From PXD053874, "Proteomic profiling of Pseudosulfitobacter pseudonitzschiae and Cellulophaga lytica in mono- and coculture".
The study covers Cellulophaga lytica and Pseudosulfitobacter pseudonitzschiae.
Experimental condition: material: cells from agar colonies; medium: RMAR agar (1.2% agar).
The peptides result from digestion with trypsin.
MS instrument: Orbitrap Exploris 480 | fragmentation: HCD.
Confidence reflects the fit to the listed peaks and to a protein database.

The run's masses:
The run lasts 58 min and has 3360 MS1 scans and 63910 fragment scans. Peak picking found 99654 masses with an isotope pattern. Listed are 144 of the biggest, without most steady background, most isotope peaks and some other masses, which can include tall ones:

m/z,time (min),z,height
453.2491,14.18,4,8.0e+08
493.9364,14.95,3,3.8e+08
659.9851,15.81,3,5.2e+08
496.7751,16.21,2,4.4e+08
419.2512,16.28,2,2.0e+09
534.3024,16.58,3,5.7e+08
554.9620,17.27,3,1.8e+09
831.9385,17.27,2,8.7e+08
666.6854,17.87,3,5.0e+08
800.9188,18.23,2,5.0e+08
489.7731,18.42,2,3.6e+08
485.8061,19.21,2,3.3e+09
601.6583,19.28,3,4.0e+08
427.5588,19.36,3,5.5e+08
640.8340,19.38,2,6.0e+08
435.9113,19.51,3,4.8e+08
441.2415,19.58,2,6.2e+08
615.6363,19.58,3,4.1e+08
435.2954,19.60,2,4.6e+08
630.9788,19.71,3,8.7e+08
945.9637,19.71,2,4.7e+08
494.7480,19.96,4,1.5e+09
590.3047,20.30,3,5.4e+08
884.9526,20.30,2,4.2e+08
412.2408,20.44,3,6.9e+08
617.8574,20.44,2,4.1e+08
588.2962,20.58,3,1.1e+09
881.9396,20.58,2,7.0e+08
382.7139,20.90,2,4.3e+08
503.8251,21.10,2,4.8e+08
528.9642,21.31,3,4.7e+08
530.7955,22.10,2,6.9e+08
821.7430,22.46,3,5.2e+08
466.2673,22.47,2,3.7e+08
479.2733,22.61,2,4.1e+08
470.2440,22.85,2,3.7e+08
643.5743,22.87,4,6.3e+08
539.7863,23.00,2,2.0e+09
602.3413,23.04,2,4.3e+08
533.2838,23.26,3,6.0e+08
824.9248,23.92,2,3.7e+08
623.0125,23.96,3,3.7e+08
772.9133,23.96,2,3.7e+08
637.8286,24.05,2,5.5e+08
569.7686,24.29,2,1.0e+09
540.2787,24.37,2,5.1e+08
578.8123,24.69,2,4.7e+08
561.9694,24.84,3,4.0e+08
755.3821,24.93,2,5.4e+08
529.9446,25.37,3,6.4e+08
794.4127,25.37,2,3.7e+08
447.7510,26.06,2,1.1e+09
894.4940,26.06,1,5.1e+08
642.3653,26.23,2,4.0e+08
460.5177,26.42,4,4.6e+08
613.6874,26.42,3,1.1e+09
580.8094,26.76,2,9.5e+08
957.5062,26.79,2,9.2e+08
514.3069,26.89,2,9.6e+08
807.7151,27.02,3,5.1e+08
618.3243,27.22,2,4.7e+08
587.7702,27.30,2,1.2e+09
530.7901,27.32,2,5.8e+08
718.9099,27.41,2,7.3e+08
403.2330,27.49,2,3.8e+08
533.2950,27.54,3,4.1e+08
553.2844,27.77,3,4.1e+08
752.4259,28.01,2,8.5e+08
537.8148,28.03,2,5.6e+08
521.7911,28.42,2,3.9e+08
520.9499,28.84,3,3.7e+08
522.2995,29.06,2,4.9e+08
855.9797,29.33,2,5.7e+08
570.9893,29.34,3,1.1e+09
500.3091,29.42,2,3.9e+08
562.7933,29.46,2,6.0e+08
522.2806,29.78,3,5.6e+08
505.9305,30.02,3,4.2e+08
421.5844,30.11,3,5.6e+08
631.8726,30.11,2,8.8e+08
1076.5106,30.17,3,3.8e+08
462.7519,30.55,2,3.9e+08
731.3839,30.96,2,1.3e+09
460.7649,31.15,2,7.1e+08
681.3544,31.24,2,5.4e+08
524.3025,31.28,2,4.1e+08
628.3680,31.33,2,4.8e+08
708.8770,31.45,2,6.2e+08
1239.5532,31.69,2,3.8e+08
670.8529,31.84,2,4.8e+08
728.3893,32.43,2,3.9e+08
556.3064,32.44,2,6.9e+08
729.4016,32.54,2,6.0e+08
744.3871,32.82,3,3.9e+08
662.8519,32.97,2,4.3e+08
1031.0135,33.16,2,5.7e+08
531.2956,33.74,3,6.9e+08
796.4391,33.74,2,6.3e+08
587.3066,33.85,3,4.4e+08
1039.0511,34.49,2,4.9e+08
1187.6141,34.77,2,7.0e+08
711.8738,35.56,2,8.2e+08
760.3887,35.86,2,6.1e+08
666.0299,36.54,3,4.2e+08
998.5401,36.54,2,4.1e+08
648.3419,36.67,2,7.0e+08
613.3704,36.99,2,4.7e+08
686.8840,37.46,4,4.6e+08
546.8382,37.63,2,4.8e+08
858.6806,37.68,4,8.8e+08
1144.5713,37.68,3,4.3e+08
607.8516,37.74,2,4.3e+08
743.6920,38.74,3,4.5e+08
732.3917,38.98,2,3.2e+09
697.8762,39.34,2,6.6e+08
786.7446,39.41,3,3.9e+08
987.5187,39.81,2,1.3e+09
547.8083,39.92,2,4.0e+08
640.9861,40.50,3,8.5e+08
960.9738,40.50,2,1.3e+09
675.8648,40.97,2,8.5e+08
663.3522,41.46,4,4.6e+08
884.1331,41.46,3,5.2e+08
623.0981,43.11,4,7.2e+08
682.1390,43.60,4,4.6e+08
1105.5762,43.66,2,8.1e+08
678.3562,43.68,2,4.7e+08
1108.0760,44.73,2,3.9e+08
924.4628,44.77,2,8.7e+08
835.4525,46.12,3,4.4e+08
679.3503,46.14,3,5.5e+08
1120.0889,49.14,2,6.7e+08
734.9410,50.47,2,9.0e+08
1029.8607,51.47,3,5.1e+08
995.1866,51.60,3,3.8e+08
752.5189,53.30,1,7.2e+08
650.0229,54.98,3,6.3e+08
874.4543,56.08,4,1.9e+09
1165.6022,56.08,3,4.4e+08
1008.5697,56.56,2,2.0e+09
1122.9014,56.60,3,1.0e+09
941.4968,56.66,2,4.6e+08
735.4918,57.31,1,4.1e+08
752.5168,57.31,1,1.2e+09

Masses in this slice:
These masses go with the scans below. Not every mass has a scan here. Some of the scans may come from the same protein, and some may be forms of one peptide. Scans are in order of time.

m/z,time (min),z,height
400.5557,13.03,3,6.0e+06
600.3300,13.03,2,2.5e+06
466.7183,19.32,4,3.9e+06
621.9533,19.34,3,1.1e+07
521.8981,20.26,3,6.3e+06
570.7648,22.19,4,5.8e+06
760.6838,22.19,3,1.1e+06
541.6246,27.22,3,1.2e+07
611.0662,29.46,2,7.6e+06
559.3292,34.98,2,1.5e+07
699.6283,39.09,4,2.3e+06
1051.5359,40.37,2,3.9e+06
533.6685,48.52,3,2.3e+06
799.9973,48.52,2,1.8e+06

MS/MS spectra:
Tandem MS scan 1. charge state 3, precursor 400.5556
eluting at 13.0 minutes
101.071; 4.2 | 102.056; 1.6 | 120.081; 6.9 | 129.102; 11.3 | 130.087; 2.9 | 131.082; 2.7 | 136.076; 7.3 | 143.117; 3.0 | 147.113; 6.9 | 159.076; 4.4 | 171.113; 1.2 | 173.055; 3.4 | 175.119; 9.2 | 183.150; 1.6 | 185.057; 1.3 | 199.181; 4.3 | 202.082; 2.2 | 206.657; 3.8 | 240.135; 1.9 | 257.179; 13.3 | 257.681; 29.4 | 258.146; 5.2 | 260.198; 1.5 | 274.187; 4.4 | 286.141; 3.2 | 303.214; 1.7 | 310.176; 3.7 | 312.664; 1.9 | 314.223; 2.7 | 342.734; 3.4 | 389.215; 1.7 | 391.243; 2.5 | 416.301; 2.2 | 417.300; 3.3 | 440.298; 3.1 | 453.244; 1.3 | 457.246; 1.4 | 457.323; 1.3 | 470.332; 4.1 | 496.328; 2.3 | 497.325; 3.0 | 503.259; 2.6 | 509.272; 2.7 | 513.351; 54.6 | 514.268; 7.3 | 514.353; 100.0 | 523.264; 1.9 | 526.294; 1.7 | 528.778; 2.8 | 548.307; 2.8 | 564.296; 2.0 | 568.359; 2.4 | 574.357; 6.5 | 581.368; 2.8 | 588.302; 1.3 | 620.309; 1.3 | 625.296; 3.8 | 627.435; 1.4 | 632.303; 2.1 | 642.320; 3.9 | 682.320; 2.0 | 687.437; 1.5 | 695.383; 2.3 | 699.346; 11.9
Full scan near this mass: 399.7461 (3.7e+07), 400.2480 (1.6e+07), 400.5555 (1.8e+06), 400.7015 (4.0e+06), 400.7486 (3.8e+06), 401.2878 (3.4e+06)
Identified fragments:
175.119: y1
274.187: y2
389.215: y3
503.259: y4
632.303: y5
440.298: b4
568.359: b5
101.071: immonium Q
102.056: immonium E
Leading candidate: IRGLQENDVR
Probability correct: 90%

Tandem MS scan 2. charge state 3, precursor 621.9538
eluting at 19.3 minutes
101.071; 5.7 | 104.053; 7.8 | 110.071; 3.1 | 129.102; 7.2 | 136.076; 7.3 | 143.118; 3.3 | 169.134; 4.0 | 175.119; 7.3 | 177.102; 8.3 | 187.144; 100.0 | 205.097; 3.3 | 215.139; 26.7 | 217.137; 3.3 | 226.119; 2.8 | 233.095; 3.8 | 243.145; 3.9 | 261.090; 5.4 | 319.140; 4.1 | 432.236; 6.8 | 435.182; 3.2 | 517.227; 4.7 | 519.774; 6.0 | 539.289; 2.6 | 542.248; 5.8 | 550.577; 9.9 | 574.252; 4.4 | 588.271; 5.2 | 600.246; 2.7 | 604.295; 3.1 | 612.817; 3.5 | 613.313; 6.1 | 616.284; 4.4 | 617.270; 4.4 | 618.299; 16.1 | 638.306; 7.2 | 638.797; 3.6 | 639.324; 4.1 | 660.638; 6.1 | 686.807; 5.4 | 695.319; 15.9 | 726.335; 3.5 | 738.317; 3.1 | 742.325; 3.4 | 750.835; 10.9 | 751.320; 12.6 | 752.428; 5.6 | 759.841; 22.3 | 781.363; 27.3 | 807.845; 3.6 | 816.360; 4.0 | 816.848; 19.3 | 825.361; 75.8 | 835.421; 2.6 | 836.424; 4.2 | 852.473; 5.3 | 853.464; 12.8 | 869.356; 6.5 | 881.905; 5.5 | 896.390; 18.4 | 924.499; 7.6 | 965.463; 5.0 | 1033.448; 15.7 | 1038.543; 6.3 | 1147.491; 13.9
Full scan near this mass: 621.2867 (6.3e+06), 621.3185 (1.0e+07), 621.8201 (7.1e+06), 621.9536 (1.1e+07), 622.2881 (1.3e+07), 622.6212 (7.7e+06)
Identified fragments:
175.119: y1
432.236: y3
618.299: y5
781.363: y6
896.390: y7
1033.448: y8
517.227: y8^2
1147.491: y9
574.252: y9^2
695.319: y11^2
759.841: y12^2
825.361: y13^2
550.577: y13^3
881.905: y14^2
588.271: y14^3
215.139: b2
542.248: b9^2
686.807: y11-NH3^2
750.835: y12-H2O^2
751.320: y12-NH3^2
816.360: y13-H2O^2
816.848: y13-NH3^2
187.144: a2
616.284: prec-NH3^3
233.095: internal ME-CO
243.145: internal NK
261.090: internal ME
104.053: immonium M
110.071: immonium H
136.076: immonium Y
Leading candidate: TLMENKNHDYGEAWR
Probability correct: 99%

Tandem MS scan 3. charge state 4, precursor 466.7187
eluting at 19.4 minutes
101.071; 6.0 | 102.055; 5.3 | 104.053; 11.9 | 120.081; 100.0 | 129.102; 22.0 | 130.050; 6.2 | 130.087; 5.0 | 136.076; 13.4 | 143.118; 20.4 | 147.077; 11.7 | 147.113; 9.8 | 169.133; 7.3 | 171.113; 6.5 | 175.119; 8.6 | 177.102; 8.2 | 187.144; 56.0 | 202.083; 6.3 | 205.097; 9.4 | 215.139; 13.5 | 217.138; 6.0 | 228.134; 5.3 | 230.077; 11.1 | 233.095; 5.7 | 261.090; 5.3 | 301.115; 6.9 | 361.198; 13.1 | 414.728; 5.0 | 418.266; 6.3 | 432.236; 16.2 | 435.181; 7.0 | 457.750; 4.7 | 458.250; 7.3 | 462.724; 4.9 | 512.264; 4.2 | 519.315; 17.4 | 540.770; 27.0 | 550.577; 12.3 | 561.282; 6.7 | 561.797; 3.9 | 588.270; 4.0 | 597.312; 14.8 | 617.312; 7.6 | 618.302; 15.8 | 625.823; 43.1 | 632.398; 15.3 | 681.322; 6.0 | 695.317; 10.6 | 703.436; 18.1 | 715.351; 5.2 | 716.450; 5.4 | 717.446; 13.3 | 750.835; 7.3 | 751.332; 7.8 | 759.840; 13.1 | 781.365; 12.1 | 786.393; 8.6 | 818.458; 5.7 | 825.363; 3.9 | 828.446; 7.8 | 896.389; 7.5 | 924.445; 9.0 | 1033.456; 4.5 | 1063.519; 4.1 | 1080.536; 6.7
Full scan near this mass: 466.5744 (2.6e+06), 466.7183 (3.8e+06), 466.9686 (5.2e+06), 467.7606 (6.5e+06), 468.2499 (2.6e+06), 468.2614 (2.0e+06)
Same neutral mass as scan 2, in a different charge state and at about the same time. Recurring here: that scan's y6, y7, y8, y11^2, y12^2, y13^2, y13^3 and y14^3.
Identified fragments:
175.119: y1
361.198: y2
432.236: y3
561.282: y4
618.302: y5
781.365: y6
896.389: y7
1033.456: y8
695.317: y11^2
759.840: y12^2
825.363: y13^2
550.577: y13^3
588.270: y14^3
215.139: b2
750.835: y12-H2O^2
751.332: y12-NH3^2
187.144: a2
102.055: immonium E
104.053: immonium M
136.076: immonium Y
Leading candidate: TLMENKNHDYGEAWR
Probability correct: 99%

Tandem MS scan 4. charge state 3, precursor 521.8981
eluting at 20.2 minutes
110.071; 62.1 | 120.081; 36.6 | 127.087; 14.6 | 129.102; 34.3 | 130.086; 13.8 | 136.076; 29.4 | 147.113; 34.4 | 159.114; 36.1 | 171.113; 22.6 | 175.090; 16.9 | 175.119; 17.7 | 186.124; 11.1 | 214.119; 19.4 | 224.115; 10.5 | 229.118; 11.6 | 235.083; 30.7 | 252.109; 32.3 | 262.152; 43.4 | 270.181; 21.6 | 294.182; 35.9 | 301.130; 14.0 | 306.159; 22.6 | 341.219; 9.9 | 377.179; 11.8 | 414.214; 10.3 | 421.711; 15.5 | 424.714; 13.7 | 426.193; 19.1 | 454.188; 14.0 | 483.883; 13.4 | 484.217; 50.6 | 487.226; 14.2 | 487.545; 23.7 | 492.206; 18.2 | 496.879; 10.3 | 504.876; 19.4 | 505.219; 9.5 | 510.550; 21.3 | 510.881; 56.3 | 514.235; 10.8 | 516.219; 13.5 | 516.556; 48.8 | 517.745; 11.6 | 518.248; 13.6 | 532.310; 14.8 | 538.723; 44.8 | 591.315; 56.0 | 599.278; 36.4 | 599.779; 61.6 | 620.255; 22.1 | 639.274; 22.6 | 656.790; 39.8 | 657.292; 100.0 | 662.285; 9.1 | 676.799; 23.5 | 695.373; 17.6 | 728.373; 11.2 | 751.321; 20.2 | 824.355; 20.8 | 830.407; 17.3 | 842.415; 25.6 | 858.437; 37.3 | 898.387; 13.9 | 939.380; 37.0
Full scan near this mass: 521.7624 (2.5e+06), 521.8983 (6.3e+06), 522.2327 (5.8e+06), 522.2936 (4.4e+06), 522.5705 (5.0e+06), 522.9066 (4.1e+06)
Identified fragments:
175.119: y1
306.159: y2
424.714: y6^2
517.745: y8^2
599.278: y9^2
656.790: y10^2
483.883: y11^3
252.109: b2
830.407: y6-H2O
235.083: b2-NH3
224.115: a2
516.219: prec-NH3^3
110.071: immonium H
136.076: immonium Y
518.248: y8^2+i
Leading candidate: NHDYGEAWREMR
Probability correct: 99%

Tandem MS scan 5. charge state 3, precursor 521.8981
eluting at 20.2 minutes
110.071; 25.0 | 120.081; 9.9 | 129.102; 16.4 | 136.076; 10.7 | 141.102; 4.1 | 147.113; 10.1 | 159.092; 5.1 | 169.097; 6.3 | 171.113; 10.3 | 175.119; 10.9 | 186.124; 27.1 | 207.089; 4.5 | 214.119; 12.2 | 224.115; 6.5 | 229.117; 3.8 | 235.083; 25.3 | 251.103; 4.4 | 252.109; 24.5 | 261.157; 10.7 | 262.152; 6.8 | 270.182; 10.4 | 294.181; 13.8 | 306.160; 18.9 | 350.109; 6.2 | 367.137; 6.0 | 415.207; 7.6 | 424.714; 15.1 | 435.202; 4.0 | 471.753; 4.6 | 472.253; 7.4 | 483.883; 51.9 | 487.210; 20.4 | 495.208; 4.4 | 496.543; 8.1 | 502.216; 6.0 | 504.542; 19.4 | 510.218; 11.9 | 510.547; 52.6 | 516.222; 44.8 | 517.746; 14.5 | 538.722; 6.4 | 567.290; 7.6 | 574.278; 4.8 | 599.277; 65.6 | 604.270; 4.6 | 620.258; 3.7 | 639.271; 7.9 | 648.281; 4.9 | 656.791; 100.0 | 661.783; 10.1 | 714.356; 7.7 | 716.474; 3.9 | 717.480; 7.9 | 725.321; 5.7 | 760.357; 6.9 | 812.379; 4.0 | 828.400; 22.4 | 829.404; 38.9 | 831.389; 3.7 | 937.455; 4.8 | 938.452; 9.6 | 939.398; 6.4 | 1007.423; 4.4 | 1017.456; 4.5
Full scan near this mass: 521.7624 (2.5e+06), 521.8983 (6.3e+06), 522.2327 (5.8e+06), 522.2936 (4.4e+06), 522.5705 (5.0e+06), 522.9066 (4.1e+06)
The same precursor as scan 4 and at about the same time. Recurring here: scan 4's b2, y1, y2, y6^2, y8^2, y9^2, y10^2 and y11^3.
Identified fragments:
175.119: y1
306.160: y2
435.202: y3
424.714: y6^2
517.746: y8^2
599.277: y9^2
656.791: y10^2
725.321: y11^2
483.883: y11^3
252.109: b2
367.137: b3
574.278: y4-NH3
760.357: y5-NH3
831.389: y6-NH3
1017.456: y8-NH3
648.281: y10-NH3^2
235.083: b2-NH3
350.109: b3-NH3
224.115: a2
516.222: prec-NH3^3
110.071: immonium H
136.076: immonium Y
159.092: immonium W
Leading candidate: NHDYGEAWREMR
Probability correct: 99%

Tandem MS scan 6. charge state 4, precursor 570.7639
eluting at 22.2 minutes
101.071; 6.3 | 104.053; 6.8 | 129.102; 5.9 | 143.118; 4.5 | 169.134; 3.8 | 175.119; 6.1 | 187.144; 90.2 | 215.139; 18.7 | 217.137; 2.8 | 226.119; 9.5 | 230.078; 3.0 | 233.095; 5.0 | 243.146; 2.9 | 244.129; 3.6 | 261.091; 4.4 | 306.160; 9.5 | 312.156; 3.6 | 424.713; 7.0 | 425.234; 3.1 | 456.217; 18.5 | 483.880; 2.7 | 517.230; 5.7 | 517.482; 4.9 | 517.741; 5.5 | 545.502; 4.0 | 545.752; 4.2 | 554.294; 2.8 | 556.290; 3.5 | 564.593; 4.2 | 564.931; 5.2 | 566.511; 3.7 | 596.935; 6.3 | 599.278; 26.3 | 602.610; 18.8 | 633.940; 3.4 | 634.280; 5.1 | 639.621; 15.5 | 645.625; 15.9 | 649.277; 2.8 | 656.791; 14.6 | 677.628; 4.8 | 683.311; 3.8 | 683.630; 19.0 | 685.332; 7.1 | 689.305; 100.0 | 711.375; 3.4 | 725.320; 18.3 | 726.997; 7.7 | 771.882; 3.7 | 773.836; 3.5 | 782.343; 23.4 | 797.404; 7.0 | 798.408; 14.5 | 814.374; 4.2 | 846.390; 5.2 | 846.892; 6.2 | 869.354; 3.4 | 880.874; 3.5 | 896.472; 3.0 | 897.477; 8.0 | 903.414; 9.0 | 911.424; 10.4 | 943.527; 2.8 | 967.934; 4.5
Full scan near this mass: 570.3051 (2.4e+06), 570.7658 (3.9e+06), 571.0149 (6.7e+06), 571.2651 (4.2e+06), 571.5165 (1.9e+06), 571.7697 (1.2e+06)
Relative to scan 3, the neutral mass is about 416.18 Da heavier. Recurring here: scan 3's b2 and y1. Shifted by that mass, divided by the ion's charge: scan 3's y11^2 to 903.414 (y14^2 here), y12^2 to 967.934 (y15^2 here), y13^3 to 689.305 (y16^3 here), y14^3 to 726.997 (y17^3 here).
Identified fragments:
175.119: y1
306.160: y2
424.713: y6^2
517.741: y8^2
599.278: y9^2
656.791: y10^2
725.320: y11^2
483.880: y11^3
782.343: y12^2
846.390: y13^2
564.593: y13^3
903.414: y14^2
602.610: y14^3
967.934: y15^2
645.625: y15^3
689.305: y16^3
517.230: y16^4
726.997: y17^3
545.502: y17^4
215.139: b2
773.836: y12-NH3^2
814.374: b7-NH3
187.144: a2
566.511: prec-NH3^4
233.095: internal ME-CO
243.146: internal NK
261.091: internal ME
104.053: immonium M
517.482: y16^4+i
545.752: y17^4+i
564.931: y13^3+i
846.892: y13^2+i
Leading candidate: TLMENKNHDYGEAWREMR
Probability correct: 99%

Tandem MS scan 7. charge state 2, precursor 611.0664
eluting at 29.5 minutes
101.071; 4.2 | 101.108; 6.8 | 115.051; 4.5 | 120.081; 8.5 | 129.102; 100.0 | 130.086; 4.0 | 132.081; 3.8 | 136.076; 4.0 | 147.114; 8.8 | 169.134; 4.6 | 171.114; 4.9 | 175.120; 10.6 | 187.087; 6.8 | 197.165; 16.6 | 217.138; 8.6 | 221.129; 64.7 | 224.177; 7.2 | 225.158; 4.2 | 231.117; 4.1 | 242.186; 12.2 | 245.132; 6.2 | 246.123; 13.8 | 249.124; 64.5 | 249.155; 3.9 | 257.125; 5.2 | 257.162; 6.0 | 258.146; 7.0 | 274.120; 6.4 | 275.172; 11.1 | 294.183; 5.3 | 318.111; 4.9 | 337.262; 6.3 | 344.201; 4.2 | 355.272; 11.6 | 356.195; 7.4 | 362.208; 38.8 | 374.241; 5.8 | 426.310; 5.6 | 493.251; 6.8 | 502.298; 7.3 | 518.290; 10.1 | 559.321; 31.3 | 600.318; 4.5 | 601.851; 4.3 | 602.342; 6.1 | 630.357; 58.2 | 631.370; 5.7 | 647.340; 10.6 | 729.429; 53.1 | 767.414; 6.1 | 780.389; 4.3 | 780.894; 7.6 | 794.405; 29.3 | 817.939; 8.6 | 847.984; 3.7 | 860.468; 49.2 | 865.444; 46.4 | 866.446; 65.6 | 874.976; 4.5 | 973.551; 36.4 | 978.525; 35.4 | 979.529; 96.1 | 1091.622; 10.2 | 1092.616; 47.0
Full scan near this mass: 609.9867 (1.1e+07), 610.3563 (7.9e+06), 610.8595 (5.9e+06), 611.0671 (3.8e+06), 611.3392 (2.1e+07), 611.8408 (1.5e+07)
Identified fragments: none
Leading candidate: no reliable match
Part of the spectrum fits: TFLMVAGGAVQK, charge 2, m/z 611.34; its peaks: y1 147.114, b2 249.124, y2 275.172, b3 362.208, y3 374.241, b4 493.251, y5 502.298, y6 559.321, y7 630.357, y8 729.429, y9 860.468, y10 973.551

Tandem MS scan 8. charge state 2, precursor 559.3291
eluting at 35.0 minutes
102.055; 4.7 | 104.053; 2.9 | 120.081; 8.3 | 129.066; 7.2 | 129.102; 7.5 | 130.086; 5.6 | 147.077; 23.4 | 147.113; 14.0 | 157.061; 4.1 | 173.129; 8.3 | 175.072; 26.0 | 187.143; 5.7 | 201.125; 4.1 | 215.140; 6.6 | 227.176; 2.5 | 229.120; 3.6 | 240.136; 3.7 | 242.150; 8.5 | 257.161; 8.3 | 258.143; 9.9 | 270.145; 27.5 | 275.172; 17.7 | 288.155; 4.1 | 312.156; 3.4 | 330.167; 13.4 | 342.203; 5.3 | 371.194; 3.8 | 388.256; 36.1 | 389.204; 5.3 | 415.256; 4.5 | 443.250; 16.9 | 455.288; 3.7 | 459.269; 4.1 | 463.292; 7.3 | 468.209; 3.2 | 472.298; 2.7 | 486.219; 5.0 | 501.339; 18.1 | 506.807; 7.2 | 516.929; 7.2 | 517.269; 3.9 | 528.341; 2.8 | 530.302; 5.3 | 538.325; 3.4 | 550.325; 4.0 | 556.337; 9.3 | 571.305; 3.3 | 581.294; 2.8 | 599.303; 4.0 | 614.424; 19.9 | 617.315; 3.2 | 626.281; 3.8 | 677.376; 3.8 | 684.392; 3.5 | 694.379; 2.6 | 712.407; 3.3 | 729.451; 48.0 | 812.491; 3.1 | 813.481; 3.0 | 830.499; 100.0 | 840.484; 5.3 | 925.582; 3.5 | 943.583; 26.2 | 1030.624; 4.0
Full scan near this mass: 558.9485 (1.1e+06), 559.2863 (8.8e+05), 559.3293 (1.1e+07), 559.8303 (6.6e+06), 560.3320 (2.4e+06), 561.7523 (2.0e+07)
Identified fragments:
147.113: y1
275.172: y2
388.256: y3
501.339: y4
614.424: y5
729.451: y6
830.499: y7
943.583: y8
472.298: y8^2
1030.624: y9
175.072: b2
288.155: b3
389.204: b4
617.315: b6
129.102: y1-H2O
130.086: y1-NH3
257.161: y2-H2O
258.143: y2-NH3
812.491: y7-H2O
463.292: y8-H2O^2
506.807: y9-H2O^2
157.061: b2-H2O
270.145: b3-H2O
371.194: b4-H2O
486.219: b5-H2O
599.303: b6-H2O
147.077: a2
550.325: prec-H2O^2
173.129: internal SL-CO
187.143: internal LT-CO
201.125: internal SL
215.140: internal LT
227.176: internal LI
229.120: internal DL
242.150: internal LQ
312.156: internal LTD-H2O
330.167: internal LTD
342.203: internal DLI
443.250: internal LTDL
455.288: internal DLIL
Leading candidate: SSLTDLILQK
Probability correct: 99%

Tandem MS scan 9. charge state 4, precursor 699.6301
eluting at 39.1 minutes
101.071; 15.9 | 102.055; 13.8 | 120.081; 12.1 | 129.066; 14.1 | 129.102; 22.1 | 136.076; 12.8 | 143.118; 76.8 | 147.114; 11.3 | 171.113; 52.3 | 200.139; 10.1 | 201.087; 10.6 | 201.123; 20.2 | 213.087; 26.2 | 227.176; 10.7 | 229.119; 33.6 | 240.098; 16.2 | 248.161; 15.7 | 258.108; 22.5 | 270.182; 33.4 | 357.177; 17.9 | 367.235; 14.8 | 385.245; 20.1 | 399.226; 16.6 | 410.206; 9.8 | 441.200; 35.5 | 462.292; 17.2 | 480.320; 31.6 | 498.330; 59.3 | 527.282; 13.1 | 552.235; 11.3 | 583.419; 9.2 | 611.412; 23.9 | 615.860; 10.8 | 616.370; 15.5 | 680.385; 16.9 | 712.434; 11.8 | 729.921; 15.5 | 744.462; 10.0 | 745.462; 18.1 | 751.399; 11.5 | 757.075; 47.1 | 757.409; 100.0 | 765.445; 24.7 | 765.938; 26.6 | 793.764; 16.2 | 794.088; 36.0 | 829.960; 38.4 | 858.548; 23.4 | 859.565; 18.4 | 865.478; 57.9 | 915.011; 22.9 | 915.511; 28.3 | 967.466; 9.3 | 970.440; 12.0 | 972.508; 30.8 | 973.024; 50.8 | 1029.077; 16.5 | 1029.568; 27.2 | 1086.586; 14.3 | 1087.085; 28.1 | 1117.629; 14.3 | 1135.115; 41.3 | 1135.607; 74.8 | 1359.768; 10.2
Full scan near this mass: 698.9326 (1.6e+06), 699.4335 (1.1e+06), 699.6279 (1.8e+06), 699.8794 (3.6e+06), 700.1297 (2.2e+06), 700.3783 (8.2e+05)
Identified fragments:
147.114: y1
248.161: y2
462.292: y4
712.434: y6
1117.629: y9
615.860: y10^2
1359.768: y11
680.385: y11^2
729.921: y12^2
765.445: y13^2
829.960: y14^2
865.478: y15^2
915.011: y16^2
1029.077: y18^2
1086.586: y19^2
1135.115: y20^2
757.075: y20^3
171.113: b2
270.182: b3
399.226: b4
527.282: b5
967.466: b9
129.102: y1-H2O
143.118: a2
357.177: internal VEQ
441.200: internal PDLD
101.071: immonium Q
102.055: immonium E
136.076: immonium Y
757.409: y20^3+i
915.511: y16^2+i
1087.085: y19^2+i
1135.607: y20^2+i
Leading candidate: GIVEQPDLDVAEAVELYNKHITITK
Probability correct: 99%

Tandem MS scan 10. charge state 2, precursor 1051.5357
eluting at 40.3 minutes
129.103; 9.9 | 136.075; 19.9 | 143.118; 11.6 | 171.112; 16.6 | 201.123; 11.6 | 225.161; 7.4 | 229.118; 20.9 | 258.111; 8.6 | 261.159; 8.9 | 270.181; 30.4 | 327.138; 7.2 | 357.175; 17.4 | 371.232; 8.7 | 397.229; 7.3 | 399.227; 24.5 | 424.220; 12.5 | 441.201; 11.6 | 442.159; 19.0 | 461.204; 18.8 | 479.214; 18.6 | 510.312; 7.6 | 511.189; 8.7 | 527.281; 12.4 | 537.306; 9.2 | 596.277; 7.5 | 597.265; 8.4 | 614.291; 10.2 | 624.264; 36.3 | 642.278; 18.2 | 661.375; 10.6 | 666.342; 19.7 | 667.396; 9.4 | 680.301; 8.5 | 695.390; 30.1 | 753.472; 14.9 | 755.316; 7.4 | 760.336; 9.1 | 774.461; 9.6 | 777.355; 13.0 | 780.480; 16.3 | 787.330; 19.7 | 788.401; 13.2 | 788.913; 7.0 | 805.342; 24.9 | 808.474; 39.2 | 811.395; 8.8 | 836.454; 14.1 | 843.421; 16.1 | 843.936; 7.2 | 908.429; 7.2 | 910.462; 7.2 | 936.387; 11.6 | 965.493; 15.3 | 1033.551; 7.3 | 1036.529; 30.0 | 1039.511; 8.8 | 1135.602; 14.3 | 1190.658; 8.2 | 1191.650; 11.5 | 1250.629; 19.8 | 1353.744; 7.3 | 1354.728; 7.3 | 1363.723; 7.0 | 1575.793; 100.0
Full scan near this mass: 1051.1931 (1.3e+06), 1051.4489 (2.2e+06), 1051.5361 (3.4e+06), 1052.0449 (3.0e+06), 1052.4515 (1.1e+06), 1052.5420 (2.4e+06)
Compared with scan 9, the neutral mass is about 693.43 Da lighter. Shared peaks include scan 9's b2, b3, b4 and b5. Moved by the same mass, divided by the ion's charge: that scan's y11 to 666.342 (y5 here), y20^2 to 788.401 (y14^2 here).
Identified fragments:
261.159: y2
424.220: y3
537.306: y4
666.342: y5
836.454: y7
965.493: y8
1036.529: y9
1135.602: y10
1250.629: y11
1363.723: y12
1575.793: y14
788.401: y14^2
171.112: b2
270.181: b3
399.227: b4
527.281: b5
129.103: y1-H2O
843.421: y15-H2O^2
908.429: y16-NH3^2
143.118: a2
371.232: a4
201.123: internal VE-CO
229.118: internal VE
258.111: internal EQ
357.175: internal VEQ
441.201: internal PDLD
136.075: immonium Y
Leading candidate: GIVEQPDLDVAEAVELYNK
Probability correct: 99%

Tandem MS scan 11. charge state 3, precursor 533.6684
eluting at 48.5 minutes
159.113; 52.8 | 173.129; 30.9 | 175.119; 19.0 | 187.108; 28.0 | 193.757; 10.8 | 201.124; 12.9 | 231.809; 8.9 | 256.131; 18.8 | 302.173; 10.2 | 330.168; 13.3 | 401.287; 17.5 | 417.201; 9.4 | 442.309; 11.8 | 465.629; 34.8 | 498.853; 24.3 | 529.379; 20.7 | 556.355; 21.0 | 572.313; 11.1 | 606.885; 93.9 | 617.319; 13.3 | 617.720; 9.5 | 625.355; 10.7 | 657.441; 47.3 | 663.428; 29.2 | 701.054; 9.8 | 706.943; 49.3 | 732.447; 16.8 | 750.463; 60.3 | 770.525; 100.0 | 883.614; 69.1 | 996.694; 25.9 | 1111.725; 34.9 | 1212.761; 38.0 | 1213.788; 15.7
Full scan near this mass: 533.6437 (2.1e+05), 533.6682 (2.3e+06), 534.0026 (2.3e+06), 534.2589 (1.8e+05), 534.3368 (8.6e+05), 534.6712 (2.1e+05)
Identified fragments:
175.119: y1
401.287: y3
529.379: y4
657.441: y5
770.525: y6
883.614: y7
442.309: y7^2
996.694: y8
498.853: y8^2
1111.725: y9
556.355: y9^2
1212.761: y10
606.885: y10^2
663.428: y11^2
706.943: y12^2
750.463: y13^2
187.108: b2
256.131: b3-H2O
159.113: a2
173.129: internal SL-CO
201.124: internal SL
302.173: internal SLT
330.168: internal LTD
417.201: internal SLTD
Leading candidate: VSSLTDLILQKLLR
Probability correct: 99%

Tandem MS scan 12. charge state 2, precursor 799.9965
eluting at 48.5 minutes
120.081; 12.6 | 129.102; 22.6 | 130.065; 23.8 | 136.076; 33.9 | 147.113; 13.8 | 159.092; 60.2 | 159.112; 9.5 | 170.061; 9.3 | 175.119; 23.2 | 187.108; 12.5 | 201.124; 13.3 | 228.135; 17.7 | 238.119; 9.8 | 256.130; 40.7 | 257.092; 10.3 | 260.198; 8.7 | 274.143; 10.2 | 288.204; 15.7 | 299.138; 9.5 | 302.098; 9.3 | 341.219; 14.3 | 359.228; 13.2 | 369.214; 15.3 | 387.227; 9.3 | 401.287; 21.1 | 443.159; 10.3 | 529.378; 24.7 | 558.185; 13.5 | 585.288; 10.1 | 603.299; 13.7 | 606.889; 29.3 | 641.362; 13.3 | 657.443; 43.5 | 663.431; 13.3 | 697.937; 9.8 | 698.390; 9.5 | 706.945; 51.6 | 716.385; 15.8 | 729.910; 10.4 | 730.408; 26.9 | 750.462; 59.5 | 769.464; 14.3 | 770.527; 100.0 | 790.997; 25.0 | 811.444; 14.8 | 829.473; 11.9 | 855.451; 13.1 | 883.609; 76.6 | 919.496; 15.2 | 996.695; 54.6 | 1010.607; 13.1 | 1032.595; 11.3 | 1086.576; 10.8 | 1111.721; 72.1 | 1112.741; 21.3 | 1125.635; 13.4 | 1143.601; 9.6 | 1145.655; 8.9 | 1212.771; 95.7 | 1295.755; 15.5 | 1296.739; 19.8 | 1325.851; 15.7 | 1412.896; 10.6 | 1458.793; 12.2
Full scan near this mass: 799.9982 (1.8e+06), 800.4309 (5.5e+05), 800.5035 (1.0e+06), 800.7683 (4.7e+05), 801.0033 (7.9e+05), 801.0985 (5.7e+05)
Same neutral mass as scan 11, at another charge and at about the same time. Shared peaks include scan 11's y7, y8, y9, y10, y10^2, y11^2, y12^2 and y13^2.
Identified fragments:
175.119: y1
288.204: y2
401.287: y3
529.378: y4
657.443: y5
770.527: y6
883.609: y7
996.695: y8
1111.721: y9
1212.771: y10
606.889: y10^2
1325.851: y11
663.431: y11^2
1412.896: y12
706.945: y12^2
750.462: y13^2
187.108: b2
274.143: b3
387.227: b4
603.299: b6
716.385: b7
829.473: b8
697.937: y12-H2O^2
256.130: b3-H2O
369.214: b4-H2O
585.288: b6-H2O
159.112: a2
359.228: a4
790.997: prec-H2O^2
201.124: internal SL
Leading candidate: VSSLTDLILQKLLR
Probability correct: 99%

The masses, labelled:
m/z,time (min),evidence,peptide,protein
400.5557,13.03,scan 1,IRGLQENDVR,Nucleotide modification associated domain-containing protein (F0RGF0)
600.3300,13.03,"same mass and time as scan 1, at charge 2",IRGLQENDVR,Nucleotide modification associated domain-containing protein (F0RGF0)
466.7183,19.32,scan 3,TLMENKNHDYGEAWR,Nucleotide modification associated domain-containing protein (F0RGF0)
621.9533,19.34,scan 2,TLMENKNHDYGEAWR,Nucleotide modification associated domain-containing protein (F0RGF0)
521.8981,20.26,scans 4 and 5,NHDYGEAWREMR,Nucleotide modification associated domain-containing protein (F0RGF0)
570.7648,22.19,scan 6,TLMENKNHDYGEAWREMR,Nucleotide modification associated domain-containing protein (F0RGF0)
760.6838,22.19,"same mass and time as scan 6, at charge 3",TLMENKNHDYGEAWREMR,Nucleotide modification associated domain-containing protein (F0RGF0)
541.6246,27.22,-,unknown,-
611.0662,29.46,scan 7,unknown,-
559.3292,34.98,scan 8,SSLTDLILQK,Nucleotide modification associated domain-containing protein (F0RGF0)
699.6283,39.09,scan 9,GIVEQPDLDVAEAVELYNKHITITK,Nucleotide modification associated domain-containing protein (F0RGF0)
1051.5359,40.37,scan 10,GIVEQPDLDVAEAVELYNK,Nucleotide modification associated domain-containing protein (F0RGF0)
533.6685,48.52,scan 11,VSSLTDLILQKLLR,Nucleotide modification associated domain-containing protein (F0RGF0)
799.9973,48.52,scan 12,VSSLTDLILQKLLR,Nucleotide modification associated domain-containing protein (F0RGF0)

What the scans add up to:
- Scans 1, 2, 3, 4, 5, 6, 8, 9, 10, 11 and 12: 8 peptides of Nucleotide modification associated domain-containing protein (Celly_2321, F0RGF0). These scans cover residues 49-58 and 85-141 of its 178 residues.